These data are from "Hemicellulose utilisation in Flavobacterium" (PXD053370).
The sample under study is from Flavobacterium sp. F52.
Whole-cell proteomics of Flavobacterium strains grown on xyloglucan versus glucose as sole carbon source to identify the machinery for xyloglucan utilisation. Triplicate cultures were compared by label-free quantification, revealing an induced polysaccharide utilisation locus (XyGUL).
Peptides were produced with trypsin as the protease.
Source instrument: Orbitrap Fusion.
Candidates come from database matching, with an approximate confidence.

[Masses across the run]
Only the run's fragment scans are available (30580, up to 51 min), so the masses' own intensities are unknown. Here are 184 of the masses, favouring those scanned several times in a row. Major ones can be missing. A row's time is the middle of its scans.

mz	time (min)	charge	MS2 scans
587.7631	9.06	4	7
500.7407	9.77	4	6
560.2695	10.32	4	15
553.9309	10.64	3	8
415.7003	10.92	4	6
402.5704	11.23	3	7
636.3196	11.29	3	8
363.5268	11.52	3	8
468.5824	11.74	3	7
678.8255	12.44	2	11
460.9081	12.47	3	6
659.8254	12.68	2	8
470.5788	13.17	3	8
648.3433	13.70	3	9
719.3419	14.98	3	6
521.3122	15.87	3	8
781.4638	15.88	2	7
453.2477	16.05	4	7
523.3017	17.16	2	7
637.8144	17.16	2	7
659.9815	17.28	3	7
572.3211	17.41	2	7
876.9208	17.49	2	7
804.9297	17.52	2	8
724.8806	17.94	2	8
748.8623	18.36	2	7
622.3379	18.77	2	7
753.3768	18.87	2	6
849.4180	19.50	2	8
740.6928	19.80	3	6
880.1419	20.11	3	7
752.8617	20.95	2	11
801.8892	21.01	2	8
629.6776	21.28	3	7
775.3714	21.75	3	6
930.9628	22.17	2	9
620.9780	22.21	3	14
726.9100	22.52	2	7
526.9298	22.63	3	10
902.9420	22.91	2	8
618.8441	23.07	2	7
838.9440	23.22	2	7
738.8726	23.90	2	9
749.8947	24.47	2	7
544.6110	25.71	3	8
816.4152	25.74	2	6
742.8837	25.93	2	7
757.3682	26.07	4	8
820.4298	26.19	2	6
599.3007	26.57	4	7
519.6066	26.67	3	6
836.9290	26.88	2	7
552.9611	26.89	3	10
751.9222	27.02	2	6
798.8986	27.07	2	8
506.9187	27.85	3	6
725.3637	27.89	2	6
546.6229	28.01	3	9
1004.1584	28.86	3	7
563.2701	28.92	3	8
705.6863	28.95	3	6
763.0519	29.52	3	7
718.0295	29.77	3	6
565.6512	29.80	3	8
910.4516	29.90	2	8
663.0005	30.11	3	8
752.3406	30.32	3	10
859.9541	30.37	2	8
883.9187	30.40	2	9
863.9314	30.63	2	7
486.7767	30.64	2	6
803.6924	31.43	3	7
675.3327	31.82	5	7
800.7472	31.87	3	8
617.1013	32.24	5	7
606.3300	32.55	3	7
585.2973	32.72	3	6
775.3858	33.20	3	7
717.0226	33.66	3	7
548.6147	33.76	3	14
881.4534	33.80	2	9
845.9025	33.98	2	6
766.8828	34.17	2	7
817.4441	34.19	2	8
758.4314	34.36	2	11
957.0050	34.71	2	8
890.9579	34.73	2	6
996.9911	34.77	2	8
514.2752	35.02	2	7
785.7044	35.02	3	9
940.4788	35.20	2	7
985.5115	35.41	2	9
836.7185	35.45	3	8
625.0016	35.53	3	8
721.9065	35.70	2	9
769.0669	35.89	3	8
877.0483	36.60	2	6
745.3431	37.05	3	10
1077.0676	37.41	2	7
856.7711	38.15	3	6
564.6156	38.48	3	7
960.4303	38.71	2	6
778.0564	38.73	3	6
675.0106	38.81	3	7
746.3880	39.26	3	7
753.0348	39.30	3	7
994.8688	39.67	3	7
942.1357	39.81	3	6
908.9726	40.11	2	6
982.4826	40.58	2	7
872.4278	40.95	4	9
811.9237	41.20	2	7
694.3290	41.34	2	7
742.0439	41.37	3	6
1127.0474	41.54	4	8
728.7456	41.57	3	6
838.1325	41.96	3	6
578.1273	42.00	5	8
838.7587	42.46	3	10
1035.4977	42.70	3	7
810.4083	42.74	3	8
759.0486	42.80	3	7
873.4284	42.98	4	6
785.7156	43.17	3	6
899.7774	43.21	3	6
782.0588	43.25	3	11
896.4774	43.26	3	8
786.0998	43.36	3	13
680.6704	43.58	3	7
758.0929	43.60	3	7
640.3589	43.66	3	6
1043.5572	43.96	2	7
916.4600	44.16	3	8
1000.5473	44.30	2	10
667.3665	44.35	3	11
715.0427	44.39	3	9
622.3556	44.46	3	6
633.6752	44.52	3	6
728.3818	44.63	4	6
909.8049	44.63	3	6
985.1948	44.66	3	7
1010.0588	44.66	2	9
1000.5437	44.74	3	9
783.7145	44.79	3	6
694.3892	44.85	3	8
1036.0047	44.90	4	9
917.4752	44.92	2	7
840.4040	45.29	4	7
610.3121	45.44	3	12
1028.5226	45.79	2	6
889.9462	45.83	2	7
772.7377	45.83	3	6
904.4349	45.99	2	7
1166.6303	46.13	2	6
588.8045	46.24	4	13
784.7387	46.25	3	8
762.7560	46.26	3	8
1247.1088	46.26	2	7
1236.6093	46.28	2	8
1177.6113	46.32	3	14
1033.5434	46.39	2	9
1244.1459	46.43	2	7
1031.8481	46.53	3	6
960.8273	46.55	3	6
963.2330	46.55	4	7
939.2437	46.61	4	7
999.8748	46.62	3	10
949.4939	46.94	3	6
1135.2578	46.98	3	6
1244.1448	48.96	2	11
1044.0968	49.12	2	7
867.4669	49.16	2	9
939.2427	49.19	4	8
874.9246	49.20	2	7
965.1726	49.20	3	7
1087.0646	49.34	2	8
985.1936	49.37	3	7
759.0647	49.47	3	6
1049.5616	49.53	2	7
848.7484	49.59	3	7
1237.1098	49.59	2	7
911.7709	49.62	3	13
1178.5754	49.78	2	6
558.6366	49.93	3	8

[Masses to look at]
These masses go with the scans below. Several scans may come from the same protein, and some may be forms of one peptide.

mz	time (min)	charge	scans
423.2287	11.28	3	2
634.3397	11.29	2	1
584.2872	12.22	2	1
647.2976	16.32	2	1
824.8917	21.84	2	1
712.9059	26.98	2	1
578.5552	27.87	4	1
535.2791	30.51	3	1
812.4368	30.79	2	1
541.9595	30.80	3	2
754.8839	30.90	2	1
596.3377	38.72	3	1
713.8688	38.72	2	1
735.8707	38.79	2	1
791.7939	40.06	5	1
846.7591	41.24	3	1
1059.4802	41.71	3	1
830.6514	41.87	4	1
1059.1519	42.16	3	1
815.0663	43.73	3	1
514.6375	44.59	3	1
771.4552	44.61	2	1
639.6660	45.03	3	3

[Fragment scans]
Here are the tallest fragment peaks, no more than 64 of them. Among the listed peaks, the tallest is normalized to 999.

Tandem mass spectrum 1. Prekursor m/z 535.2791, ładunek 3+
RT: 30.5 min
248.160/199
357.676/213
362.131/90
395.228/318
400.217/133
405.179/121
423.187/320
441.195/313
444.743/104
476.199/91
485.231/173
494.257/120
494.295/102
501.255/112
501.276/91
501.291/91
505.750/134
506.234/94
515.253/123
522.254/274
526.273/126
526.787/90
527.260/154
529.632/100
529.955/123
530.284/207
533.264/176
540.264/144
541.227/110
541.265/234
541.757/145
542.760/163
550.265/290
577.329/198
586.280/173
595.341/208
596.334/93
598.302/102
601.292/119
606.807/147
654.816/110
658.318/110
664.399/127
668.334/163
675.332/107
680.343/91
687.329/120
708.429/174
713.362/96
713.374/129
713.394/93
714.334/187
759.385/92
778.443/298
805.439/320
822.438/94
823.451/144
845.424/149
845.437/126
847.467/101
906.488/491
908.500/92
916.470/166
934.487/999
Best match: unidentified

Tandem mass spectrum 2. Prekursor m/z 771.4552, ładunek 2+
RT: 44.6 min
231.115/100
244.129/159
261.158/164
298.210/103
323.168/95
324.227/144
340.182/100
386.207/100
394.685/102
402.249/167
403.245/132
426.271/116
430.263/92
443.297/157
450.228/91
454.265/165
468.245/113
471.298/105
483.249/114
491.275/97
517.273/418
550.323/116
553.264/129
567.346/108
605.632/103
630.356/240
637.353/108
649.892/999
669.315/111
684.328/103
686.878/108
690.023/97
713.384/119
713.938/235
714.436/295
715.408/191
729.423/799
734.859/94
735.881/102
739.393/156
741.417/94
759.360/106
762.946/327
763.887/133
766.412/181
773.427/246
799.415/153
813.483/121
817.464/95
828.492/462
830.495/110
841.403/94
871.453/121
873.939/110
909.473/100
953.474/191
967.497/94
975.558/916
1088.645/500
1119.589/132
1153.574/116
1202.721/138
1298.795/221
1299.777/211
Best match: DKPILFVVIDNLR (firm, 99%)
Protein: Transcriptional regulatory protein SrrA (srrA_1, A0AAC9GJR4, Flavobacterium anhuiense)
Fragment ions:
231.115/100 [?]
244.129/159 [b2]
261.158/164 [int(LF)]
298.210/103 [?]
323.168/95 [b3-18]
324.227/144 [int(PIL)]
340.182/100 [?]
386.207/100 [?]
394.685/102 [?]
402.249/167 [y3]
403.245/132 [?]
426.271/116 [a4]
430.263/92 [?]
443.297/157 [?]
450.228/91 [?]
454.265/165 [b4]
468.245/113 [?]
471.298/105 [int(PILF)]
483.249/114 [?]
491.275/97 [?]
517.273/418 [y4]
550.323/116 [b5-17]
553.264/129 [?]
567.346/108 [b5]
605.632/103 [?]
630.356/240 [y5]
637.353/108 [?]
649.892/999 [y11^2]
669.315/111 [?]
684.328/103 [?]
686.878/108 [?]
690.023/97 [?]
713.384/119 [?]
713.938/235 [y12^2]
714.436/295 [y12^2 iso1]
715.408/191 [?]
729.423/799 [y6]
734.859/94 [?]
735.881/102 [?]
739.393/156 [?]
741.417/94 [?]
759.360/106 [?]
762.946/327 [p-17^2]
763.887/133 [?]
766.412/181 [?]
773.427/246 [?]
799.415/153 [?]
813.483/121 [b7]
817.464/95 [?]
828.492/462 [y7]
830.495/110 [?]
841.403/94 [?]
871.453/121 [?]
873.939/110 [?]
909.473/100 [?]
953.474/191 [?]
967.497/94 [?]
975.558/916 [y8]
1088.645/500 [y9]
1119.589/132 [?]
1153.574/116 [?]
1202.721/138 [?]
1298.795/221 [y11]
1299.777/211 [?]

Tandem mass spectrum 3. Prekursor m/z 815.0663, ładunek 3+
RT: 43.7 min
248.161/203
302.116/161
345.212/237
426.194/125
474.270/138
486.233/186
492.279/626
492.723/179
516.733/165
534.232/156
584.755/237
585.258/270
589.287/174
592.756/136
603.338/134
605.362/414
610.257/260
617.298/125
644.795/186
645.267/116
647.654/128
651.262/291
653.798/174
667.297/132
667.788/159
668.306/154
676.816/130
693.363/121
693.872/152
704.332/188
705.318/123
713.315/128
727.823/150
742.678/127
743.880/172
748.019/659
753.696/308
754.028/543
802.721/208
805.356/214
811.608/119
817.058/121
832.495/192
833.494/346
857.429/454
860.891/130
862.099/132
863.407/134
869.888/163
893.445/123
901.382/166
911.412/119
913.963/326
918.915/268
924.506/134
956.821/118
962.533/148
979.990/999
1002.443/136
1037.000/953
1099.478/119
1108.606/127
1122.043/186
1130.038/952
Best match: AIWDMINDTHSFAQPLLDIDK (good, 90%)
Protein: S1/P1 Nuclease (NU08_2212, A0A444VYQ2, Flavobacterium anhuiense)
Fragment ions:
248.161/203 [?]
302.116/161 [?]
345.212/237 [?]
426.194/125 [?]
474.270/138 [?]
486.233/186 [b4]
492.279/626 [?]
492.723/179 [?]
516.733/165 [?]
534.232/156 [?]
584.755/237 [?]
585.258/270 [?]
589.287/174 [?]
592.756/136 [?]
603.338/134 [y5]
605.362/414 [?]
610.257/260 [?]
617.298/125 [?]
644.795/186 [?]
645.267/116 [?]
647.654/128 [?]
651.262/291 [?]
653.798/174 [?]
667.297/132 [?]
667.788/159 [?]
668.306/154 [?]
676.816/130 [?]
693.363/121 [?]
693.872/152 [?]
704.332/188 [?]
705.318/123 [?]
713.315/128 [?]
727.823/150 [?]
742.678/127 [?]
743.880/172 [?]
748.019/659 [?]
753.696/308 [y19^3]
754.028/543 [y19^3 iso1]
802.721/208 [?]
805.356/214 [?]
811.608/119 [?]
817.058/121 [?]
832.495/192 [?]
833.494/346 [?]
857.429/454 [y15^2]
860.891/130 [?]
862.099/132 [?]
863.407/134 [?]
869.888/163 [?]
893.445/123 [?]
901.382/166 [?]
911.412/119 [?]
913.963/326 [y16^2]
918.915/268 [?]
924.506/134 [y8-17]
956.821/118 [?]
962.533/148 [?]
979.990/999 [?]
1002.443/136 [?]
1037.000/953 [y18^2]
1099.478/119 [?]
1108.606/127 [?]
1122.043/186 [?]
1130.038/952 [y19^2]
Probable second peptide in the scan: TDTEAEHLSTTFFEQVLFPTK (3+), giving y2 248.16, y3 345.21, y4 492.28, y5 605.36, y7 832.50, y9 1108.61

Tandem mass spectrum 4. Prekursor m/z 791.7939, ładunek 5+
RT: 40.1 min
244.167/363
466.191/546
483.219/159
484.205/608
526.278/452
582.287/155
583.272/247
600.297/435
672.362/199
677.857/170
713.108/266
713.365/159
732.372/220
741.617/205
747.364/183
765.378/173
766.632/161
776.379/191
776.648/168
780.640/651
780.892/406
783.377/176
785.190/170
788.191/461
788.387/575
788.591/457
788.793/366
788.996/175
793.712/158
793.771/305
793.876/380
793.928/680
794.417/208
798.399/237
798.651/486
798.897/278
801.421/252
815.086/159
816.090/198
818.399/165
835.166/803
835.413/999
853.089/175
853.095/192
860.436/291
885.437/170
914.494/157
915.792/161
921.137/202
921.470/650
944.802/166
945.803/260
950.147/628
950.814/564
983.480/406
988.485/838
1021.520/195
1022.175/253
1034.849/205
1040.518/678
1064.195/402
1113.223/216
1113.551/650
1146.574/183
Best match: QTTSTVFAGVDSGFNHLIRPMLYGSSHHIENISNPK (good, 90%)
Fragment ions:
244.167/363 [y2]
466.191/546 [?]
483.219/159 [?]
484.205/608 [?]
526.278/452 [y9^2]
582.287/155 [?]
583.272/247 [?]
600.297/435 [b6-18]
672.362/199 [y6]
677.857/170 [?]
713.108/266 [?]
713.365/159 [?]
732.372/220 [?]
741.617/205 [?]
747.364/183 [b7-18]
765.378/173 [b7]
766.632/161 [?]
776.379/191 [?]
776.648/168 [?]
780.640/651 [?]
780.892/406 [?]
783.377/176 [y14-17^2]
785.190/170 [?]
788.191/461 [p-18^5]
788.387/575 [p-17^5]
788.591/457 [p-17^5 iso1]
788.793/366 [p-17^5 iso2]
788.996/175 [p-17^5 iso3]
793.712/158 [?]
793.771/305 [?]
793.876/380 [?]
793.928/680 [?]
794.417/208 [?]
798.399/237 [?]
798.651/486 [?]
798.897/278 [?]
801.421/252 [y7]
815.086/159 [y21^3]
816.090/198 [?]
818.399/165 [b8-18]
835.166/803 [?]
835.413/999 [?]
853.089/175 [?]
853.095/192 [y22^3]
860.436/291 [?]
885.437/170 [?]
914.494/157 [y8]
915.792/161 [?]
921.137/202 [y24^3]
921.470/650 [y24^3 iso1]
944.802/166 [?]
945.803/260 [?]
950.147/628 [y25^3]
950.814/564 [?]
983.480/406 [?]
988.485/838 [y26^3]
1021.520/195 [y27^3]
1022.175/253 [?]
1034.849/205 [?]
1040.518/678 [y18^2]
1064.195/402 [y29^3]
1113.223/216 [y30^3]
1113.551/650 [y30^3 iso1]
1146.574/183 [?]

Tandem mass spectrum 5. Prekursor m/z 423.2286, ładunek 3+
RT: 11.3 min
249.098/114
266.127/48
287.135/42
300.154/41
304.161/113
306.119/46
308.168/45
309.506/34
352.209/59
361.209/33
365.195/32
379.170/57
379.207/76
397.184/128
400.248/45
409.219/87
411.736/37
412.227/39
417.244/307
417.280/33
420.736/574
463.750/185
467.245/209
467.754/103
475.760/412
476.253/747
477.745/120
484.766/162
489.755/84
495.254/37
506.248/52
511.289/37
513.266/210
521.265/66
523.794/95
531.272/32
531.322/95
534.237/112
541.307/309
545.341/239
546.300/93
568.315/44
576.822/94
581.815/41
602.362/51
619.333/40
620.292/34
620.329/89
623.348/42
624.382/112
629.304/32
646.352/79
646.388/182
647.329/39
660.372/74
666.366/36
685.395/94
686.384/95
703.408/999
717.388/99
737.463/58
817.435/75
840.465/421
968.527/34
Best match: DAIQHGTKIER (firm, 99%)
Fragment ions:
249.098/114 [?]
266.127/48 [?]
287.135/42 [y2-17]
300.154/41 [b3]
304.161/113 [y2]
306.119/46 [?]
308.168/45 [?]
309.506/34 [?]
352.209/59 [y6^2]
361.209/33 [y9^3]
365.195/32 [?]
379.170/57 [?]
379.207/76 [int(IQH)]
397.184/128 [?]
400.248/45 [?]
409.219/87 [?]
411.736/37 [y7-18^2]
412.227/39 [y7-17^2]
417.244/307 [y3]
417.280/33 [?]
420.736/574 [y7^2]
463.750/185 [?]
467.245/209 [?]
467.754/103 [?]
475.760/412 [y8-18^2]
476.253/747 [y8-17^2]
477.745/120 [?]
484.766/162 [y8^2]
489.755/84 [?]
495.254/37 [?]
506.248/52 [?]
511.289/37 [?]
513.266/210 [?]
521.265/66 [?]
523.794/95 [?]
531.272/32 [?]
531.322/95 [?]
534.237/112 [?]
541.307/309 [y9^2]
545.341/239 [y4]
546.300/93 [?]
568.315/44 [y10-17^2]
576.822/94 [y10^2]
581.815/41 [?]
602.362/51 [?]
619.333/40 [?]
620.292/34 [?]
620.329/89 [?]
623.348/42 [?]
624.382/112 [?]
629.304/32 [?]
646.352/79 [?]
646.388/182 [y5]
647.329/39 [?]
660.372/74 [?]
666.366/36 [?]
685.395/94 [y6-18]
686.384/95 [y6-17]
703.408/999 [y6]
717.388/99 [?]
737.463/58 [?]
817.435/75 [?]
840.465/421 [y7]
968.527/34 [y8]

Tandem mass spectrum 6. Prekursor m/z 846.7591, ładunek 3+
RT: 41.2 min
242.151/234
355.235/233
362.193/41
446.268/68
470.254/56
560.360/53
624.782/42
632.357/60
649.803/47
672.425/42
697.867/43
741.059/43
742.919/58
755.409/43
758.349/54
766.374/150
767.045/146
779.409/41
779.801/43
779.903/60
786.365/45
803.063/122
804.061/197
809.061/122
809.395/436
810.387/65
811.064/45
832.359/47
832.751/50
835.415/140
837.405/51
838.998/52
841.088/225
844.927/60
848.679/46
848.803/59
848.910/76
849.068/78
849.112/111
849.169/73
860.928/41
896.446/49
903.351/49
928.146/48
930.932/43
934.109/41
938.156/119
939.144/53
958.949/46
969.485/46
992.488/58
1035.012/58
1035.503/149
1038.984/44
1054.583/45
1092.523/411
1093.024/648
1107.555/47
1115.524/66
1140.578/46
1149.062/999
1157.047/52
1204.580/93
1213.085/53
Best match: IQLNSN[Deamidated]FYYMGYKDQLILTGR (tentative, 50%); alternatively IQLN[Deamidated]SNFYYMGYKDQLILTGR (speculative, 35%)
Fragment ions, taking the likeliest candidate:
242.151/234 [b2]
355.235/233 [b3]
362.193/41 [?]
446.268/68 [y4]
470.254/56 [?]
560.360/53 [?]
624.782/42 [?]
632.357/60 [y11^2]
649.803/47 [?]
672.425/42 [?]
697.867/43 [y12^2]
741.059/43 [?]
742.919/58 [?]
755.409/43 [?]
758.349/54 [?]
766.374/150 [y19^3]
767.045/146 [?]
779.409/41 [y13^2]
779.801/43 [?]
779.903/60 [?]
786.365/45 [?]
803.063/122 [?]
804.061/197 [?]
809.061/122 [y20^3]
809.395/436 [?]
810.387/65 [?]
811.064/45 [?]
832.359/47 [?]
832.751/50 [?]
835.415/140 [?]
837.405/51 [?]
838.998/52 [?]
841.088/225 [p-17^3]
844.927/60 [?]
848.679/46 [?]
848.803/59 [?]
848.910/76 [?]
849.068/78 [?]
849.112/111 [?]
849.169/73 [?]
860.928/41 [y14^2]
896.446/49 [?]
903.351/49 [?]
928.146/48 [?]
930.932/43 [?]
934.109/41 [?]
938.156/119 [?]
939.144/53 [?]
958.949/46 [?]
969.485/46 [?]
992.488/58 [?]
1035.012/58 [?]
1035.503/149 [y17^2]
1038.984/44 [?]
1054.583/45 [?]
1092.523/411 [y18^2]
1093.024/648 [y18^2 iso1]
1107.555/47 [?]
1115.524/66 [?]
1140.578/46 [?]
1149.062/999 [y19^2]
1157.047/52 [?]
1204.580/93 [y20-17^2]
1213.085/53 [y20^2]

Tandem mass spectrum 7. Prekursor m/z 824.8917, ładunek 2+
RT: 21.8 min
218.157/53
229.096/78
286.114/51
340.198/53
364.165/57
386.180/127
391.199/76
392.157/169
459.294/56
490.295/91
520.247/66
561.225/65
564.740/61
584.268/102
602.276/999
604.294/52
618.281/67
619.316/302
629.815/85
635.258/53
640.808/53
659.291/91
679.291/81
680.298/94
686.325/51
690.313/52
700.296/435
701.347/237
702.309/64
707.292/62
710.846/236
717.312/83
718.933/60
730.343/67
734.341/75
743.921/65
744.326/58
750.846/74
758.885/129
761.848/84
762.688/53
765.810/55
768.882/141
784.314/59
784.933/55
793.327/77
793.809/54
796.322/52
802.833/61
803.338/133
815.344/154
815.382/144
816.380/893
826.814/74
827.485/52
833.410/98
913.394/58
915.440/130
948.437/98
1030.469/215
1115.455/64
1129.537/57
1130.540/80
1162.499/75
Best match: NNYKVDVDVPDDAGK (firm, 99%)
Fragment ions:
218.157/53 [?]
229.096/78 [b2]
286.114/51 [?]
340.198/53 [?]
364.165/57 [a3]
386.180/127 [?]
391.199/76 [?]
392.157/169 [b3]
459.294/56 [?]
490.295/91 [?]
520.247/66 [b4]
561.225/65 [?]
564.740/61 [?]
584.268/102 [y6-18]
602.276/999 [y6]
604.294/52 [?]
618.281/67 [?]
619.316/302 [b5]
629.815/85 [?]
635.258/53 [?]
640.808/53 [?]
659.291/91 [?]
679.291/81 [b12-17^2]
680.298/94 [?]
686.325/51 [?]
690.313/52 [?]
700.296/435 [?]
701.347/237 [y7]
702.309/64 [?]
707.292/62 [?]
710.846/236 [y13^2]
717.312/83 [b6-17]
718.933/60 [?]
730.343/67 [?]
734.341/75 [b6]
743.921/65 [?]
744.326/58 [?]
750.846/74 [?]
758.885/129 [?]
761.848/84 [?]
762.688/53 [?]
765.810/55 [?]
768.882/141 [?]
784.314/59 [?]
784.933/55 [?]
793.327/77 [?]
793.809/54 [?]
796.322/52 [?]
802.833/61 [?]
803.338/133 [?]
815.344/154 [?]
815.382/144 [?]
816.380/893 [y8]
826.814/74 [?]
827.485/52 [?]
833.410/98 [b7]
913.394/58 [?]
915.440/130 [y9]
948.437/98 [b8]
1030.469/215 [y10]
1115.455/64 [?]
1129.537/57 [y11]
1130.540/80 [y11 iso1]
1162.499/75 [?]

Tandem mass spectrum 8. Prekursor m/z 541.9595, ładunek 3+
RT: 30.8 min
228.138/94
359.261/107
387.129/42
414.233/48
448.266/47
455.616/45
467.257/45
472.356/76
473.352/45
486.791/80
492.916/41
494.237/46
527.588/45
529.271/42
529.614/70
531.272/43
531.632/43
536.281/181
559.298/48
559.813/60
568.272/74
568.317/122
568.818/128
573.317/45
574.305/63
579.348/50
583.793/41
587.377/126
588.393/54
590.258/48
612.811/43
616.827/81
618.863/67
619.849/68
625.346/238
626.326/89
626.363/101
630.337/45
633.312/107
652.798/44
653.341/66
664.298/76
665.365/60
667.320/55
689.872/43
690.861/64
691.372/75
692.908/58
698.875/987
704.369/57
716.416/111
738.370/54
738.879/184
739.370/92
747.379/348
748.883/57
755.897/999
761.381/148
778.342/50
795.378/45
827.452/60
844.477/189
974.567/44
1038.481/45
Best match: LNFNYKQEDLIVK (firm, 99%)
Fragment ions:
228.138/94 [b2]
359.261/107 [y3]
387.129/42 [?]
414.233/48 [y7-17^2]
448.266/47 [?]
455.616/45 [?]
467.257/45 [?]
472.356/76 [y4]
473.352/45 [?]
486.791/80 [y8^2]
492.916/41 [?]
494.237/46 [?]
527.588/45 [?]
529.271/42 [?]
529.614/70 [?]
531.272/43 [?]
531.632/43 [?]
536.281/181 [p-17^3]
559.298/48 [?]
559.813/60 [y9-17^2]
568.272/74 [?]
568.317/122 [y9^2]
568.818/128 [y9^2 iso1]
573.317/45 [?]
574.305/63 [?]
579.348/50 [?]
583.793/41 [?]
587.377/126 [y5]
588.393/54 [?]
590.258/48 [?]
612.811/43 [?]
616.827/81 [y10-17^2]
618.863/67 [?]
619.849/68 [?]
625.346/238 [y10^2]
626.326/89 [?]
626.363/101 [?]
630.337/45 [?]
633.312/107 [b10^2]
652.798/44 [?]
653.341/66 [?]
664.298/76 [?]
665.365/60 [?]
667.320/55 [?]
689.872/43 [y11-18^2]
690.861/64 [?]
691.372/75 [?]
692.908/58 [?]
698.875/987 [y11^2]
704.369/57 [?]
716.416/111 [y6]
738.370/54 [?]
738.879/184 [?]
739.370/92 [?]
747.379/348 [y12-17^2]
748.883/57 [?]
755.897/999 [y12^2]
761.381/148 [?]
778.342/50 [?]
795.378/45 [?]
827.452/60 [y7-17]
844.477/189 [y7]
974.567/44 [?]
1038.481/45 [?]

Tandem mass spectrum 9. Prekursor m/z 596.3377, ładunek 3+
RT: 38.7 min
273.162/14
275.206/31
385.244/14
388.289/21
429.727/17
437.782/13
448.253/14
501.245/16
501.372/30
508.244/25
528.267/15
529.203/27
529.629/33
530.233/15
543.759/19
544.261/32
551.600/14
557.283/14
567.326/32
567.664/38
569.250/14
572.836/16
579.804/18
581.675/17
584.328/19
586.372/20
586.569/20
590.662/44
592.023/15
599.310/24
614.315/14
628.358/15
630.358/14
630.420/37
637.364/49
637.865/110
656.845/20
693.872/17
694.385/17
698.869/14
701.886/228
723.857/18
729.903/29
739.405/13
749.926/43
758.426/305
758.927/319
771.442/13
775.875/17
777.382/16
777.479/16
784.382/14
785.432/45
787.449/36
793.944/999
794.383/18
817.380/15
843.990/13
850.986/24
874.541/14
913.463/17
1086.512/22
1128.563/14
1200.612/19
Best match: not identified

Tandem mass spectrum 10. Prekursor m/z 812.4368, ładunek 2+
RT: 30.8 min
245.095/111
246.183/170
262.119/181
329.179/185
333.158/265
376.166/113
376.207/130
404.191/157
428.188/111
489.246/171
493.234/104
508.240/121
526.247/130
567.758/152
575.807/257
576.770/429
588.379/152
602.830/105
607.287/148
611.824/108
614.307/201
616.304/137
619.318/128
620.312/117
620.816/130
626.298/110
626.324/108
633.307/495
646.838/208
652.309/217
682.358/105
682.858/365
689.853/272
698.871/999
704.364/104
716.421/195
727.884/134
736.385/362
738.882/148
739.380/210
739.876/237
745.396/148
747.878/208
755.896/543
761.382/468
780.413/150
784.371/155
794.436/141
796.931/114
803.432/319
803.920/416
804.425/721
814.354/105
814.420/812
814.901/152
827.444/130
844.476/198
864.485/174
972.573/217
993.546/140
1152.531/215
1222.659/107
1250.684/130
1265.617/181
Same neutral mass as scan 8, in a different charge state and at about the same time. Recurring here: that scan's b10^2, y6, y7, y11^2 and y12^2.
Best match: LNFNYKQEDLIVK (firm, 99%)
Fragment ions:
245.095/111 [?]
246.183/170 [y2]
262.119/181 [?]
329.179/185 [?]
333.158/265 [?]
376.166/113 [?]
376.207/130 [?]
404.191/157 [?]
428.188/111 [?]
489.246/171 [b4]
493.234/104 [?]
508.240/121 [?]
526.247/130 [?]
567.758/152 [b9-18^2]
575.807/257 [?]
576.770/429 [b9^2]
588.379/152 [?]
602.830/105 [?]
607.287/148 [?]
611.824/108 [?]
614.307/201 [?]
616.304/137 [?]
619.318/128 [?]
620.312/117 [?]
620.816/130 [?]
626.298/110 [?]
626.324/108 [?]
633.307/495 [b10^2]
646.838/208 [?]
652.309/217 [b5]
682.358/105 [?]
682.858/365 [?]
689.853/272 [b11^2]
698.871/999 [y11^2]
704.364/104 [?]
716.421/195 [y6]
727.884/134 [?]
736.385/362 [?]
738.882/148 [?]
739.380/210 [b12^2]
739.876/237 [b12^2 iso1]
745.396/148 [?]
747.878/208 [?]
755.896/543 [y12^2]
761.382/468 [?]
780.413/150 [b6]
784.371/155 [?]
794.436/141 [?]
796.931/114 [?]
803.432/319 [p-18^2]
803.920/416 [p-17^2]
804.425/721 [p-17^2 iso1]
814.354/105 [?]
814.420/812 [?]
814.901/152 [?]
827.444/130 [y7-17]
844.476/198 [y7]
864.485/174 [?]
972.573/217 [y8]
993.546/140 [?]
1152.531/215 [b9]
1222.659/107 [?]
1250.684/130 [?]
1265.617/181 [b10]

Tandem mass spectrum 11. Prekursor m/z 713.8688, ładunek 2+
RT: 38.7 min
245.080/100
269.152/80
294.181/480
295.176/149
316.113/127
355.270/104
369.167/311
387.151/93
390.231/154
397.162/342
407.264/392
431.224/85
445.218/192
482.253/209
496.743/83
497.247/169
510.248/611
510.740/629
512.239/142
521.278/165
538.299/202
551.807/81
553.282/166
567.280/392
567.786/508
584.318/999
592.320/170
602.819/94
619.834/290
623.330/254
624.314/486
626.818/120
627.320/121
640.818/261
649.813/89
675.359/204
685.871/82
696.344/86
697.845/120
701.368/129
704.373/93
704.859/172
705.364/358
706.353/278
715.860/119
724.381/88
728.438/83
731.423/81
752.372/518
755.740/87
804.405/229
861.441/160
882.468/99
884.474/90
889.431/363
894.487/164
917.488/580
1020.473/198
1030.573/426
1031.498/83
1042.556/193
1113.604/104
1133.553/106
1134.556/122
Best match: GMAHLLEHMLFK (firm, 99%)
Fragment ions:
245.080/100 [?]
269.152/80 [?]
294.181/480 [y2]
295.176/149 [?]
316.113/127 [?]
355.270/104 [?]
369.167/311 [a4]
387.151/93 [?]
390.231/154 [?]
397.162/342 [b4]
407.264/392 [y3]
431.224/85 [?]
445.218/192 [b8^2]
482.253/209 [a5]
496.743/83 [?]
497.247/169 [?]
510.248/611 [b5]
510.740/629 [b9^2]
512.239/142 [?]
521.278/165 [y4-17]
538.299/202 [y4]
551.807/81 [?]
553.282/166 [?]
567.280/392 [b10^2]
567.786/508 [b10^2 iso1]
584.318/999 [y9^2]
592.320/170 [?]
602.819/94 [?]
619.834/290 [y10^2]
623.330/254 [b6]
624.314/486 [?]
626.818/120 [?]
627.320/121 [?]
640.818/261 [b11^2]
649.813/89 [?]
675.359/204 [y5]
685.871/82 [?]
696.344/86 [?]
697.845/120 [?]
701.368/129 [?]
704.373/93 [?]
704.859/172 [p-18^2]
705.364/358 [?]
706.353/278 [?]
715.860/119 [?]
724.381/88 [a7]
728.438/83 [?]
731.423/81 [?]
752.372/518 [b7]
755.740/87 [?]
804.405/229 [y6]
861.441/160 [a8]
882.468/99 [?]
884.474/90 [?]
889.431/363 [b8]
894.487/164 [?]
917.488/580 [y7]
1020.473/198 [b9]
1030.573/426 [y8]
1031.498/83 [?]
1042.556/193 [?]
1113.604/104 [?]
1133.553/106 [b10]
1134.556/122 [b10 iso1]

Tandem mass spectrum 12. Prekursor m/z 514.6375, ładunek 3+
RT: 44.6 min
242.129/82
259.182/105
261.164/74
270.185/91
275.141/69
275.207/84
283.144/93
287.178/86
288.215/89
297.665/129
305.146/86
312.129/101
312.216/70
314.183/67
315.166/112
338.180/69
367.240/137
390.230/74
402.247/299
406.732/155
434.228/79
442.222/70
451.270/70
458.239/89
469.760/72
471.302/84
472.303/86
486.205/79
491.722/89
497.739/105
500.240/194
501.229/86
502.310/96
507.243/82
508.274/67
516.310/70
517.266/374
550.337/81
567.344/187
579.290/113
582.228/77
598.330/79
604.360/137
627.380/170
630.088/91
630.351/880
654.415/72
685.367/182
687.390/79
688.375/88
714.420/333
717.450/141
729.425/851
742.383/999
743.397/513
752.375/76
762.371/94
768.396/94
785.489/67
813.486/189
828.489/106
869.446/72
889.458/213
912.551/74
Same neutral mass as scan 2, in a different charge state and at about the same time. Shared peaks include scan 2's b5, b7, y3, y4, y5, y6 and y7.
Best match: DKPILFVVIDNLR (firm, 99%)
Protein: Transcriptional regulatory protein SrrA (srrA_1, A0AAC9GJR4, Flavobacterium anhuiense)
Fragment ions:
242.129/82 [?]
259.182/105 [?]
261.164/74 [?]
270.185/91 [?]
275.141/69 [?]
275.207/84 [?]
283.144/93 [?]
287.178/86 [?]
288.215/89 [?]
297.665/129 [?]
305.146/86 [?]
312.129/101 [?]
312.216/70 [?]
314.183/67 [?]
315.166/112 [?]
338.180/69 [?]
367.240/137 [?]
390.230/74 [?]
402.247/299 [y3]
406.732/155 [?]
434.228/79 [?]
442.222/70 [?]
451.270/70 [?]
458.239/89 [?]
469.760/72 [?]
471.302/84 [?]
472.303/86 [?]
486.205/79 [?]
491.722/89 [?]
497.739/105 [?]
500.240/194 [y4-17]
501.229/86 [?]
502.310/96 [?]
507.243/82 [?]
508.274/67 [?]
516.310/70 [?]
517.266/374 [y4]
550.337/81 [?]
567.344/187 [b5]
579.290/113 [?]
582.228/77 [?]
598.330/79 [?]
604.360/137 [?]
627.380/170 [?]
630.088/91 [?]
630.351/880 [y5]
654.415/72 [?]
685.367/182 [?]
687.390/79 [?]
688.375/88 [?]
714.420/333 [b6]
717.450/141 [?]
729.425/851 [y6]
742.383/999 [?]
743.397/513 [?]
752.375/76 [?]
762.371/94 [?]
768.396/94 [?]
785.489/67 [a7]
813.486/189 [b7]
828.489/106 [y7]
869.446/72 [?]
889.458/213 [?]
912.551/74 [b8]

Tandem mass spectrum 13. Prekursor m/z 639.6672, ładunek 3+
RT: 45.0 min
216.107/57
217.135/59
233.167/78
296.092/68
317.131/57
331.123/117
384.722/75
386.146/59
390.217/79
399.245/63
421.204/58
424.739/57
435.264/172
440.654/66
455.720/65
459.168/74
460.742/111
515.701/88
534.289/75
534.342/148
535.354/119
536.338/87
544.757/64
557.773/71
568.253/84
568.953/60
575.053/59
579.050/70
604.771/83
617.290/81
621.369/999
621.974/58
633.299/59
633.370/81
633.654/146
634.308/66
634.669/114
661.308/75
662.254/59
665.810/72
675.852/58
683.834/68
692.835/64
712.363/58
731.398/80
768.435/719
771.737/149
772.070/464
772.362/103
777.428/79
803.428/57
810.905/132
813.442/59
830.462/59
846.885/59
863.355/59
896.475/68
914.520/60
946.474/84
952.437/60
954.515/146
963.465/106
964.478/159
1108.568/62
Best match: KYELVNTDWFSVLFR (firm, 99%)
Fragment ions:
216.107/57 [?]
217.135/59 [?]
233.167/78 [?]
296.092/68 [?]
317.131/57 [?]
331.123/117 [int(NTD)]
384.722/75 [y6^2]
386.146/59 [?]
390.217/79 [?]
399.245/63 [?]
421.204/58 [b3]
424.739/57 [?]
435.264/172 [y3]
440.654/66 [?]
455.720/65 [?]
459.168/74 [?]
460.742/111 [?]
515.701/88 [?]
534.289/75 [b4]
534.342/148 [y4]
535.354/119 [?]
536.338/87 [?]
544.757/64 [?]
557.773/71 [?]
568.253/84 [?]
568.953/60 [?]
575.053/59 [?]
579.050/70 [?]
604.771/83 [?]
617.290/81 [?]
621.369/999 [y5]
621.974/58 [?]
633.299/59 [?]
633.370/81 [b5]
633.654/146 [p-18^3]
634.308/66 [y10-17^2]
634.669/114 [?]
661.308/75 [?]
662.254/59 [?]
665.810/72 [?]
675.852/58 [?]
683.834/68 [y11-17^2]
692.835/64 [?]
712.363/58 [?]
731.398/80 [?]
768.435/719 [y6]
771.737/149 [?]
772.070/464 [?]
772.362/103 [?]
777.428/79 [?]
803.428/57 [?]
810.905/132 [?]
813.442/59 [?]
830.462/59 [?]
846.885/59 [?]
863.355/59 [?]
896.475/68 [?]
914.520/60 [?]
946.474/84 [?]
952.437/60 [?]
954.515/146 [y7]
963.465/106 [b8]
964.478/159 [?]
1108.568/62 [?]

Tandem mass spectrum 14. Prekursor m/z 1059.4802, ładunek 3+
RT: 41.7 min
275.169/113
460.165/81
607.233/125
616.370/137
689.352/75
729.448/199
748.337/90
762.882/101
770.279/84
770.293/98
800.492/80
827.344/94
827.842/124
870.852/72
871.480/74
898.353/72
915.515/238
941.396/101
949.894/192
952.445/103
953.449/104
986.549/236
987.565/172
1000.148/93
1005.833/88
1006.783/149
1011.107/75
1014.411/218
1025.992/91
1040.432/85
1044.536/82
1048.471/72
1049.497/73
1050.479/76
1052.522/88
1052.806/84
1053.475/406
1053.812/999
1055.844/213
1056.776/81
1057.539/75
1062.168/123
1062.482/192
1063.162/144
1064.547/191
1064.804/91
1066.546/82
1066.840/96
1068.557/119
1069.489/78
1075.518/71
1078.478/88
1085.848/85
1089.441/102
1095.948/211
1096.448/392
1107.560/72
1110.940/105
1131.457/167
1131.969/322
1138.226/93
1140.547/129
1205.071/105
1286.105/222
Best match: SAADDFYQDIFHENSGTEYAN[Deamidated]AIELVQK (firm, 98%)
Fragment ions:
275.169/113 [y2]
460.165/81 [b5]
607.233/125 [b6]
616.370/137 [y5]
689.352/75 [?]
729.448/199 [y6]
748.337/90 [?]
762.882/101 [?]
770.279/84 [?]
770.293/98 [b7]
800.492/80 [y7]
827.344/94 [b14^2]
827.842/124 [b14^2 iso1]
870.852/72 [b15^2]
871.480/74 [?]
898.353/72 [b8]
915.515/238 [y8]
941.396/101 [b17-17^2]
949.894/192 [b17^2]
952.445/103 [y17^2]
953.449/104 [?]
986.549/236 [y9]
987.565/172 [?]
1000.148/93 [?]
1005.833/88 [?]
1006.783/149 [y26^3]
1011.107/75 [?]
1014.411/218 [b18^2]
1025.992/91 [y18^2]
1040.432/85 [?]
1044.536/82 [?]
1048.471/72 [?]
1049.497/73 [?]
1050.479/76 [?]
1052.522/88 [?]
1052.806/84 [?]
1053.475/406 [p-18^3]
1053.812/999 [p-17^3]
1055.844/213 [?]
1056.776/81 [?]
1057.539/75 [?]
1062.168/123 [?]
1062.482/192 [?]
1063.162/144 [?]
1064.547/191 [?]
1064.804/91 [?]
1066.546/82 [?]
1066.840/96 [?]
1068.557/119 [?]
1069.489/78 [?]
1075.518/71 [?]
1078.478/88 [?]
1085.848/85 [?]
1089.441/102 [?]
1095.948/211 [b19^2]
1096.448/392 [b19^2 iso1]
1107.560/72 [?]
1110.940/105 [?]
1131.457/167 [b20^2]
1131.969/322 [?]
1138.226/93 [?]
1140.547/129 [?]
1205.071/105 [?]
1286.105/222 [?]

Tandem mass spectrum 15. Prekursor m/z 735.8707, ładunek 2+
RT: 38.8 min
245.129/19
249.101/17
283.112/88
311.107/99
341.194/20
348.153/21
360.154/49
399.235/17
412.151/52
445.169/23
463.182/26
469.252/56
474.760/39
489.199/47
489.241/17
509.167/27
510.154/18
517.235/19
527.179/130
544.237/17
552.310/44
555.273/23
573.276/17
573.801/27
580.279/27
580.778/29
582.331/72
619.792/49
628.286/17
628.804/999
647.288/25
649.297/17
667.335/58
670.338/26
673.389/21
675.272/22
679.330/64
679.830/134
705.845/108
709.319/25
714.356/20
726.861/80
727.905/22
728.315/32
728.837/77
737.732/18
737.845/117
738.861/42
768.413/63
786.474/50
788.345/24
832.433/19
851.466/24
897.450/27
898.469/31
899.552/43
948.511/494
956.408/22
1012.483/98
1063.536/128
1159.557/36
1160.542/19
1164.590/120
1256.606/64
Best match: LTPFDEWIQHGK (firm, 99%)
Fragment ions:
245.129/19 [?]
249.101/17 [?]
283.112/88 [?]
311.107/99 [?]
341.194/20 [y3]
348.153/21 [?]
360.154/49 [int(PFD)]
399.235/17 [?]
412.151/52 [?]
445.169/23 [?]
463.182/26 [?]
469.252/56 [y4]
474.760/39 [?]
489.199/47 [int(PFDE)]
489.241/17 [?]
509.167/27 [?]
510.154/18 [?]
517.235/19 [?]
527.179/130 [?]
544.237/17 [int(DEWI)]
552.310/44 [?]
555.273/23 [?]
573.276/17 [?]
573.801/27 [?]
580.279/27 [y9^2]
580.778/29 [y9^2 iso1]
582.331/72 [y5]
619.792/49 [y10-18^2]
628.286/17 [?]
628.804/999 [y10^2]
647.288/25 [?]
649.297/17 [?]
667.335/58 [?]
670.338/26 [?]
673.389/21 [?]
675.272/22 [int(PFDEW)]
679.330/64 [y11^2]
679.830/134 [?]
705.845/108 [?]
709.319/25 [?]
714.356/20 [?]
726.861/80 [p-18^2]
727.905/22 [?]
728.315/32 [?]
728.837/77 [?]
737.732/18 [?]
737.845/117 [?]
738.861/42 [?]
768.413/63 [y6]
786.474/50 [?]
788.345/24 [?]
832.433/19 [?]
851.466/24 [?]
897.450/27 [y7]
898.469/31 [?]
899.552/43 [?]
948.511/494 [?]
956.408/22 [?]
1012.483/98 [y8]
1063.536/128 [?]
1159.557/36 [y9]
1160.542/19 [?]
1164.590/120 [?]
1256.606/64 [y10]

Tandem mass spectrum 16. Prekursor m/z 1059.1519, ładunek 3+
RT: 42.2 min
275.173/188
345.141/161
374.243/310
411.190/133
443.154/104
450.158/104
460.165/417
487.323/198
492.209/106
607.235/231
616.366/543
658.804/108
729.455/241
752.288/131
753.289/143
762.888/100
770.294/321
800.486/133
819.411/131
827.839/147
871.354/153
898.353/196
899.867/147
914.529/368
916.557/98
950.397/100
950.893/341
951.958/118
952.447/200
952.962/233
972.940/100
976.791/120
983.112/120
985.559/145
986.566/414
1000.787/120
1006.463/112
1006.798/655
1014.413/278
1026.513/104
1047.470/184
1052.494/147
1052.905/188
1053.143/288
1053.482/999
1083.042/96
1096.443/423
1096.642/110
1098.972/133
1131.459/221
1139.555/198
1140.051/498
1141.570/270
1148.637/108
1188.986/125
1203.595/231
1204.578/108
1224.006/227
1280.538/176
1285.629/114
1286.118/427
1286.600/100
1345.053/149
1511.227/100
Relative to scan 14, this peptide measures about 0.98 Da lighter. The peaks in common include that scan's b7, b8, b18^2, b20^2, y2, y5, y6 and y7. Moved by the same mass, divided by the ion's charge: scan 14's y8 to 914.53, y9 to 985.56, y17^2 to 951.96, y26^3 to 1006.46.
Best match: SAADDFYQDIFHENSGTEYANAIELVQK (firm, 99%)
Fragment ions:
275.173/188 [y2]
345.141/161 [b4]
374.243/310 [y3]
411.190/133 [?]
443.154/104 [?]
450.158/104 [?]
460.165/417 [b5]
487.323/198 [y4]
492.209/106 [?]
607.235/231 [b6]
616.366/543 [y5]
658.804/108 [?]
729.455/241 [y6]
752.288/131 [b7-18]
753.289/143 [?]
762.888/100 [?]
770.294/321 [b7]
800.486/133 [y7]
819.411/131 [?]
827.839/147 [?]
871.354/153 [?]
898.353/196 [b8]
899.867/147 [?]
914.529/368 [y8]
916.557/98 [?]
950.397/100 [?]
950.893/341 [?]
951.958/118 [y17^2]
952.447/200 [?]
952.962/233 [?]
972.940/100 [?]
976.791/120 [?]
983.112/120 [?]
985.559/145 [y9]
986.566/414 [?]
1000.787/120 [?]
1006.463/112 [y26^3]
1006.798/655 [?]
1014.413/278 [b18^2]
1026.513/104 [?]
1047.470/184 [?]
1052.494/147 [?]
1052.905/188 [?]
1053.143/288 [p-18^3]
1053.482/999 [p-17^3]
1083.042/96 [?]
1096.443/423 [?]
1096.642/110 [?]
1098.972/133 [?]
1131.459/221 [b20^2]
1139.555/198 [y20^2]
1140.051/498 [y20^2 iso1]
1141.570/270 [?]
1148.637/108 [y10]
1188.986/125 [?]
1203.595/231 [y21^2]
1204.578/108 [?]
1224.006/227 [b22^2]
1280.538/176 [b23^2]
1285.629/114 [?]
1286.118/427 [?]
1286.600/100 [?]
1345.053/149 [b24^2]
1511.227/100 [?]

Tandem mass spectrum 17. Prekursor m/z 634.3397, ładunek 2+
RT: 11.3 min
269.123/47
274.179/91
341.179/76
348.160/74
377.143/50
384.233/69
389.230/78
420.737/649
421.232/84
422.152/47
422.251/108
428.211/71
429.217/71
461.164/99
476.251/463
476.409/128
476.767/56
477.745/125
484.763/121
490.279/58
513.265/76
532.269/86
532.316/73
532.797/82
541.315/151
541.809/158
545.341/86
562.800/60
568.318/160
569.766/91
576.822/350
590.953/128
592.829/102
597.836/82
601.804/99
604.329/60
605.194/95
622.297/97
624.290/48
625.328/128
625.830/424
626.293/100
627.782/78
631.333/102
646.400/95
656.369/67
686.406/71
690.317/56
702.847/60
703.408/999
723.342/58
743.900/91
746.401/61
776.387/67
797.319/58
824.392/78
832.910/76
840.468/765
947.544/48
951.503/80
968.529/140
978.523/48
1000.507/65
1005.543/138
Same neutral mass as scan 5, at another charge and at about the same time. The peaks in common include that scan's y5, y6, y7, y7^2, y8, y8^2, y9^2 and y10^2.
Best match: DAIQHGTKIER (firm, 99%)
Fragment ions:
269.123/47 [?]
274.179/91 [?]
341.179/76 [?]
348.160/74 [?]
377.143/50 [?]
384.233/69 [?]
389.230/78 [?]
420.737/649 [y7^2]
421.232/84 [?]
422.152/47 [?]
422.251/108 [?]
428.211/71 [b4]
429.217/71 [?]
461.164/99 [?]
476.251/463 [y8-17^2]
476.409/128 [?]
476.767/56 [?]
477.745/125 [?]
484.763/121 [y8^2]
490.279/58 [?]
513.265/76 [?]
532.269/86 [?]
532.316/73 [?]
532.797/82 [y9-17^2]
541.315/151 [y9^2]
541.809/158 [?]
545.341/86 [y4]
562.800/60 [?]
568.318/160 [y10-17^2]
569.766/91 [?]
576.822/350 [y10^2]
590.953/128 [?]
592.829/102 [?]
597.836/82 [?]
601.804/99 [?]
604.329/60 [?]
605.194/95 [?]
622.297/97 [b6]
624.290/48 [?]
625.328/128 [p-18^2]
625.830/424 [p-17^2]
626.293/100 [?]
627.782/78 [?]
631.333/102 [?]
646.400/95 [y5]
656.369/67 [?]
686.406/71 [?]
690.317/56 [?]
702.847/60 [?]
703.408/999 [y6]
723.342/58 [b7]
743.900/91 [?]
746.401/61 [?]
776.387/67 [?]
797.319/58 [?]
824.392/78 [?]
832.910/76 [?]
840.468/765 [y7]
947.544/48 [?]
951.503/80 [y8-17]
968.529/140 [y8]
978.523/48 [?]
1000.507/65 [?]
1005.543/138 [?]

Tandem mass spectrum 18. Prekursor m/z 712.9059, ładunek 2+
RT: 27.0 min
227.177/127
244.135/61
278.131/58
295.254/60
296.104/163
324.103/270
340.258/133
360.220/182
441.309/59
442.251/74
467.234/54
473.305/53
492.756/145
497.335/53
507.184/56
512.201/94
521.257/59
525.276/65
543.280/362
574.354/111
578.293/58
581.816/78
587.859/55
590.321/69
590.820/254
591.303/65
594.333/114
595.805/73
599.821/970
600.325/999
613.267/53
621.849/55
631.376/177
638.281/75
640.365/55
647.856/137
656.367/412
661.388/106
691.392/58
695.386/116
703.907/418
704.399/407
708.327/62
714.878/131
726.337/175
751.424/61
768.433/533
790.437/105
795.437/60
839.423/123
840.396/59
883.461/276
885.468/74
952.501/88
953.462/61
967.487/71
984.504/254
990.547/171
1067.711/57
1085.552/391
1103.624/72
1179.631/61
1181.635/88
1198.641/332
Best match: LILTTDHGTINVK (firm, 99%)
Protein: Transcriptional regulatory protein SrrA (srrA_1, A0AAC9GJR4, Flavobacterium anhuiense)
Fragment ions:
227.177/127 [b2]
244.135/61 [?]
278.131/58 [?]
295.254/60 [?]
296.104/163 [?]
324.103/270 [?]
340.258/133 [b3]
360.220/182 [y3]
441.309/59 [b4]
442.251/74 [?]
467.234/54 [?]
473.305/53 [y4]
492.756/145 [y9^2]
497.335/53 [?]
507.184/56 [?]
512.201/94 [?]
521.257/59 [?]
525.276/65 [?]
543.280/362 [y10^2]
574.354/111 [y5]
578.293/58 [?]
581.816/78 [?]
587.859/55 [?]
590.321/69 [b11^2]
590.820/254 [y11-18^2]
591.303/65 [y11-17^2]
594.333/114 [?]
595.805/73 [?]
599.821/970 [y11^2]
600.325/999 [y11^2 iso1]
613.267/53 [?]
621.849/55 [?]
631.376/177 [y6]
638.281/75 [?]
640.365/55 [?]
647.856/137 [y12-17^2]
656.367/412 [y12^2]
661.388/106 [?]
691.392/58 [?]
695.386/116 [?]
703.907/418 [p-18^2]
704.399/407 [p-17^2]
708.327/62 [?]
714.878/131 [?]
726.337/175 [?]
751.424/61 [?]
768.433/533 [y7]
790.437/105 [?]
795.437/60 [?]
839.423/123 [?]
840.396/59 [?]
883.461/276 [y8]
885.468/74 [?]
952.501/88 [b9]
953.462/61 [?]
967.487/71 [y9-17]
984.504/254 [y9]
990.547/171 [?]
1067.711/57 [?]
1085.552/391 [y10]
1103.624/72 [?]
1179.631/61 [b11]
1181.635/88 [?]
1198.641/332 [y11]

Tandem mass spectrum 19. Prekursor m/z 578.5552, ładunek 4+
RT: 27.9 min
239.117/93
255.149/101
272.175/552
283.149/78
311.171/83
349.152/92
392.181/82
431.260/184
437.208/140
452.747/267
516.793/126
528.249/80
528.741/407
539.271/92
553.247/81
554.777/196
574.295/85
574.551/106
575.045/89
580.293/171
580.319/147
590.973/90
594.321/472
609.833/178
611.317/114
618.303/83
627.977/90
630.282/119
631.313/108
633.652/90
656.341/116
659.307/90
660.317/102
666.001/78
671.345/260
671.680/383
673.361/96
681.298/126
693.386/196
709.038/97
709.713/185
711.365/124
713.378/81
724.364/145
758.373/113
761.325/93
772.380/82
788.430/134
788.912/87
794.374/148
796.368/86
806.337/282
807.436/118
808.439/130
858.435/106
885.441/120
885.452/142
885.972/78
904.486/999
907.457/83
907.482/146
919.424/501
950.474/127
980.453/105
Best match: WILEGHKNDWKPNVYGQVK (firm, 99%)
Fragment ions:
239.117/93 [?]
255.149/101 [?]
272.175/552 [a2]
283.149/78 [?]
311.171/83 [int(PNV)]
349.152/92 [int(YGQ)]
392.181/82 [?]
431.260/184 [y4]
437.208/140 [?]
452.747/267 [y8^2]
516.793/126 [y9^2]
528.249/80 [?]
528.741/407 [?]
539.271/92 [?]
553.247/81 [?]
554.777/196 [?]
574.295/85 [p-17^4]
574.551/106 [p-17^4 iso1]
575.045/89 [?]
580.293/171 [?]
580.319/147 [?]
590.973/90 [?]
594.321/472 [y5]
609.833/178 [y10^2]
611.317/114 [?]
618.303/83 [?]
627.977/90 [?]
630.282/119 [?]
631.313/108 [b10-18^2]
633.652/90 [y16^3]
656.341/116 [?]
659.307/90 [int(PNVYGQ)]
660.317/102 [?]
666.001/78 [?]
671.345/260 [y17^3]
671.680/383 [y17^3 iso1]
673.361/96 [?]
681.298/126 [?]
693.386/196 [y6]
709.038/97 [y18^3]
709.713/185 [?]
711.365/124 [?]
713.378/81 [?]
724.364/145 [y12^2]
758.373/113 [?]
761.325/93 [?]
772.380/82 [?]
788.430/134 [?]
788.912/87 [?]
794.374/148 [?]
796.368/86 [?]
806.337/282 [?]
807.436/118 [y7]
808.439/130 [?]
858.435/106 [?]
885.441/120 [?]
885.452/142 [y15^2]
885.972/78 [?]
904.486/999 [y8]
907.457/83 [?]
907.482/146 [?]
919.424/501 [?]
950.474/127 [?]
980.453/105 [?]

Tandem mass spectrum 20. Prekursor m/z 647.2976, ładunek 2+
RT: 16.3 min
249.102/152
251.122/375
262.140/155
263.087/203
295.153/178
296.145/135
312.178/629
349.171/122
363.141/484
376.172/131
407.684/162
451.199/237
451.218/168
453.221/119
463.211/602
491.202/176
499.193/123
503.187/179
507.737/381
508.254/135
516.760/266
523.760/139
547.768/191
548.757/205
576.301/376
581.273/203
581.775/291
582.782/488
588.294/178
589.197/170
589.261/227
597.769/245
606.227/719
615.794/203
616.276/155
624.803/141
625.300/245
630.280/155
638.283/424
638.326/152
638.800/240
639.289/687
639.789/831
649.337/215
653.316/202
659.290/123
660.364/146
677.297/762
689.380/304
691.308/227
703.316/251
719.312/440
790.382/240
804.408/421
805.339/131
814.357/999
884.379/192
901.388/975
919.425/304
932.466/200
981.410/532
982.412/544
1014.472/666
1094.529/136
Best match: unidentified
Part of the spectrum fits: MFLSHSYDHR (2+), giving y2 312.18, y5 677.30, y6 814.36, y7 901.39, b8 981.41, y8 1014.47

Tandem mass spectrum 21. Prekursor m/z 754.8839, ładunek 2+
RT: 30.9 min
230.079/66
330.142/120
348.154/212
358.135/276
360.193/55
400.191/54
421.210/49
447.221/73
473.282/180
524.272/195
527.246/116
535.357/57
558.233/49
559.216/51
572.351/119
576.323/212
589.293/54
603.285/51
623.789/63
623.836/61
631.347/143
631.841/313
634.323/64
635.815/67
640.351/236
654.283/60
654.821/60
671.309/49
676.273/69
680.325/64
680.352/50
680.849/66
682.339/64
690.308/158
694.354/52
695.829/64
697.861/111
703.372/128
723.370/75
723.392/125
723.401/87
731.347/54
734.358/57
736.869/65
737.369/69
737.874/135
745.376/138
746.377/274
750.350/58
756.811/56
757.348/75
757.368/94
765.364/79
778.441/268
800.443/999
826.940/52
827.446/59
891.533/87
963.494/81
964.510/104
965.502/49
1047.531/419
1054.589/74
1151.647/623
Best match: NDQPYINEFLKK (good, 90%)
Fragment ions:
230.079/66 [b2]
330.142/120 [a3]
348.154/212 [?]
358.135/276 [b3]
360.193/55 [?]
400.191/54 [?]
421.210/49 [?]
447.221/73 [?]
473.282/180 [?]
524.272/195 [?]
527.246/116 [?]
535.357/57 [y4]
558.233/49 [?]
559.216/51 [?]
572.351/119 [?]
576.323/212 [y9^2]
589.293/54 [?]
603.285/51 [?]
623.789/63 [?]
623.836/61 [?]
631.347/143 [y10-18^2]
631.841/313 [y10-17^2]
634.323/64 [?]
635.815/67 [?]
640.351/236 [y10^2]
654.283/60 [?]
654.821/60 [?]
671.309/49 [?]
676.273/69 [?]
680.325/64 [?]
680.352/50 [?]
680.849/66 [?]
682.339/64 [?]
690.308/158 [?]
694.354/52 [?]
695.829/64 [?]
697.861/111 [y11^2]
703.372/128 [?]
723.370/75 [?]
723.392/125 [?]
723.401/87 [?]
731.347/54 [b6]
734.358/57 [?]
736.869/65 [?]
737.369/69 [?]
737.874/135 [?]
745.376/138 [?]
746.377/274 [p-17^2]
750.350/58 [?]
756.811/56 [?]
757.348/75 [?]
757.368/94 [?]
765.364/79 [?]
778.441/268 [y6]
800.443/999 [?]
826.940/52 [?]
827.446/59 [?]
891.533/87 [y7]
963.494/81 [?]
964.510/104 [?]
965.502/49 [?]
1047.531/419 [?]
1054.589/74 [y8]
1151.647/623 [y9]

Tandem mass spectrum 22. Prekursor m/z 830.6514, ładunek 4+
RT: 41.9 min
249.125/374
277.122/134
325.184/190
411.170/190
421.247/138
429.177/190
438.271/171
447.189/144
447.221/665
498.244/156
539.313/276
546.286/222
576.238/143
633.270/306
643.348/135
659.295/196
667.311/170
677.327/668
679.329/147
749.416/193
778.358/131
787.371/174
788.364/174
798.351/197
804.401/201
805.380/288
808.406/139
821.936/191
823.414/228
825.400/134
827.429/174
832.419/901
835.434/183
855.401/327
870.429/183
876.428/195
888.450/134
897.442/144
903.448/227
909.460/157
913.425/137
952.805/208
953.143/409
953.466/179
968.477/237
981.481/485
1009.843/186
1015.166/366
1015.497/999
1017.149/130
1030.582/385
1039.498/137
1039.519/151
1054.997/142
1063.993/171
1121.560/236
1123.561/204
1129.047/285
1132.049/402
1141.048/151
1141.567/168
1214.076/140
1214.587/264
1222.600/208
Best match: EFTSFVGMHPIPVLHGMTIGEYAQMVN[Deamidated]GQK (fair, 75%)
Fragment ions:
249.125/374 [a2]
277.122/134 [b2]
325.184/190 [?]
411.170/190 [?]
421.247/138 [?]
429.177/190 [?]
438.271/171 [?]
447.189/144 [b4-18]
447.221/665 [y4]
498.244/156 [?]
539.313/276 [?]
546.286/222 [y5]
576.238/143 [?]
633.270/306 [?]
643.348/135 [?]
659.295/196 [?]
667.311/170 [?]
677.327/668 [y6]
679.329/147 [?]
749.416/193 [?]
778.358/131 [?]
787.371/174 [?]
788.364/174 [y7-17]
798.351/197 [?]
804.401/201 [?]
805.380/288 [y7]
808.406/139 [?]
821.936/191 [?]
823.414/228 [?]
825.400/134 [?]
827.429/174 [?]
832.419/901 [?]
835.434/183 [?]
855.401/327 [?]
870.429/183 [y24^3]
876.428/195 [y8]
888.450/134 [?]
897.442/144 [?]
903.448/227 [y25^3]
909.460/157 [?]
913.425/137 [?]
952.805/208 [?]
953.143/409 [?]
953.466/179 [?]
968.477/237 [?]
981.481/485 [y27^3]
1009.843/186 [?]
1015.166/366 [y28^3]
1015.497/999 [y28^3 iso1]
1017.149/130 [?]
1030.582/385 [?]
1039.498/137 [y9]
1039.519/151 [?]
1054.997/142 [?]
1063.993/171 [?]
1121.560/236 [?]
1123.561/204 [?]
1129.047/285 [?]
1132.049/402 [b21-18^2]
1141.048/151 [b21^2]
1141.567/168 [?]
1214.076/140 [?]
1214.587/264 [?]
1222.600/208 [b22^2]

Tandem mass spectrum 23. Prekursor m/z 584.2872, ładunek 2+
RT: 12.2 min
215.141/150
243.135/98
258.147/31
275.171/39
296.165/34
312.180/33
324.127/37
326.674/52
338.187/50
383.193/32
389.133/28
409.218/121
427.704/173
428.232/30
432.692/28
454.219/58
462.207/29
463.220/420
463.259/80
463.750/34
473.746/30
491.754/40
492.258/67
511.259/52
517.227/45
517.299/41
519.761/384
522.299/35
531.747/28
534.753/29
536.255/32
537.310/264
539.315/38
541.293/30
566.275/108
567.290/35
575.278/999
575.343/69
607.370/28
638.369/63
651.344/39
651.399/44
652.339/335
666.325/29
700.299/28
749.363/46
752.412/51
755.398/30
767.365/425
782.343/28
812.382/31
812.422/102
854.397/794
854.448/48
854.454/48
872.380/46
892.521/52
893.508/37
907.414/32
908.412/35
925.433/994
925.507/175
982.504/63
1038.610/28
Best match: ELASDDKAYR (good, 90%)
Protein: Transcriptional regulatory protein SrrA (srrA_1, A0AAC9GJR4, Flavobacterium anhuiense)
Fragment ions:
215.141/150 [a2]
243.135/98 [b2]
258.147/31 [?]
275.171/39 [?]
296.165/34 [?]
312.180/33 [?]
324.127/37 [?]
326.674/52 [y5^2]
338.187/50 [?]
383.193/32 [b4-18]
389.133/28 [?]
409.218/121 [y3]
427.704/173 [y7^2]
428.232/30 [?]
432.692/28 [?]
454.219/58 [y8-18^2]
462.207/29 [?]
463.220/420 [y8^2]
463.259/80 [?]
463.750/34 [?]
473.746/30 [?]
491.754/40 [?]
492.258/67 [?]
511.259/52 [?]
517.227/45 [?]
517.299/41 [?]
519.761/384 [y9^2]
522.299/35 [?]
531.747/28 [?]
534.753/29 [?]
536.255/32 [?]
537.310/264 [y4]
539.315/38 [?]
541.293/30 [?]
566.275/108 [?]
567.290/35 [?]
575.278/999 [p-18^2]
575.343/69 [?]
607.370/28 [?]
638.369/63 [?]
651.344/39 [?]
651.399/44 [?]
652.339/335 [y5]
666.325/29 [?]
700.299/28 [?]
749.363/46 [?]
752.412/51 [?]
755.398/30 [?]
767.365/425 [y6]
782.343/28 [?]
812.382/31 [b8-18]
812.422/102 [?]
854.397/794 [y7]
854.448/48 [?]
854.454/48 [?]
872.380/46 [?]
892.521/52 [?]
893.508/37 [?]
907.414/32 [y8-18]
908.412/35 [y8-17]
925.433/994 [y8]
925.507/175 [?]
982.504/63 [?]
1038.610/28 [?]
Probable second peptide in the scan: KILGTHIEQK (2+), giving y2 275.17, y4 517.30, y6 755.40, y7 812.42, b8 892.52, y8 925.51

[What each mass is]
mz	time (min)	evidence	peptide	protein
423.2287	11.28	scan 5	DAIQHGTKIER	-
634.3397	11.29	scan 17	DAIQHGTKIER	-
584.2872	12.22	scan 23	ELASDDKAYR	Transcriptional regulatory protein SrrA (A0AAC9GJR4)
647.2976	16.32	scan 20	unassigned	-
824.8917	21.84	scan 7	NNYKVDVDVPDDAGK	-
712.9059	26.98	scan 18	LILTTDHGTINVK	Transcriptional regulatory protein SrrA (A0AAC9GJR4)
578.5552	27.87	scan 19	WILEGHKNDWKPNVYGQVK	-
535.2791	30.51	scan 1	unassigned	-
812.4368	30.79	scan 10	LNFNYKQEDLIVK	-
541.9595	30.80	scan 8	LNFNYKQEDLIVK	-
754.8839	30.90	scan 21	NDQPYINEFLKK	-
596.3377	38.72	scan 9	unassigned	-
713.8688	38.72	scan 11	GMAHLLEHMLFK	-
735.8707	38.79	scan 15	LTPFDEWIQHGK	-
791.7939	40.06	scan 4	QTTSTVFAGVDSGFNHLIRPMLYGSSHHIENISNPK	-
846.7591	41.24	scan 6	IQLNSN[Deamidated]FYYMGYKDQLILTGR (site uncertain)	-
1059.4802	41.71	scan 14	SAADDFYQDIFHENSGTEYAN[Deamidated]AIELVQK	-
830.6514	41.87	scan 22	EFTSFVGMHPIPVLHGMTIGEYAQMVN[Deamidated]GQK (uncertain)	-
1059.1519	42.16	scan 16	SAADDFYQDIFHENSGTEYANAIELVQK	-
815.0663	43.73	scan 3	AIWDMINDTHSFAQPLLDIDK	S1/P1 Nuclease (A0A444VYQ2)
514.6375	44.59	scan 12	DKPILFVVIDNLR	Transcriptional regulatory protein SrrA (A0AAC9GJR4)
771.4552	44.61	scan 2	DKPILFVVIDNLR	Transcriptional regulatory protein SrrA (A0AAC9GJR4)
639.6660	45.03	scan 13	KYELVNTDWFSVLFR	-

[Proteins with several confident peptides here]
- Scans 2, 12, 18 and 23: 3 peptides of Transcriptional regulatory protein SrrA (srrA_1, A0AAC9GJR4, Flavobacterium anhuiense). These scans cover residues 228-240, 374-383 and 409-421 of its 517 residues.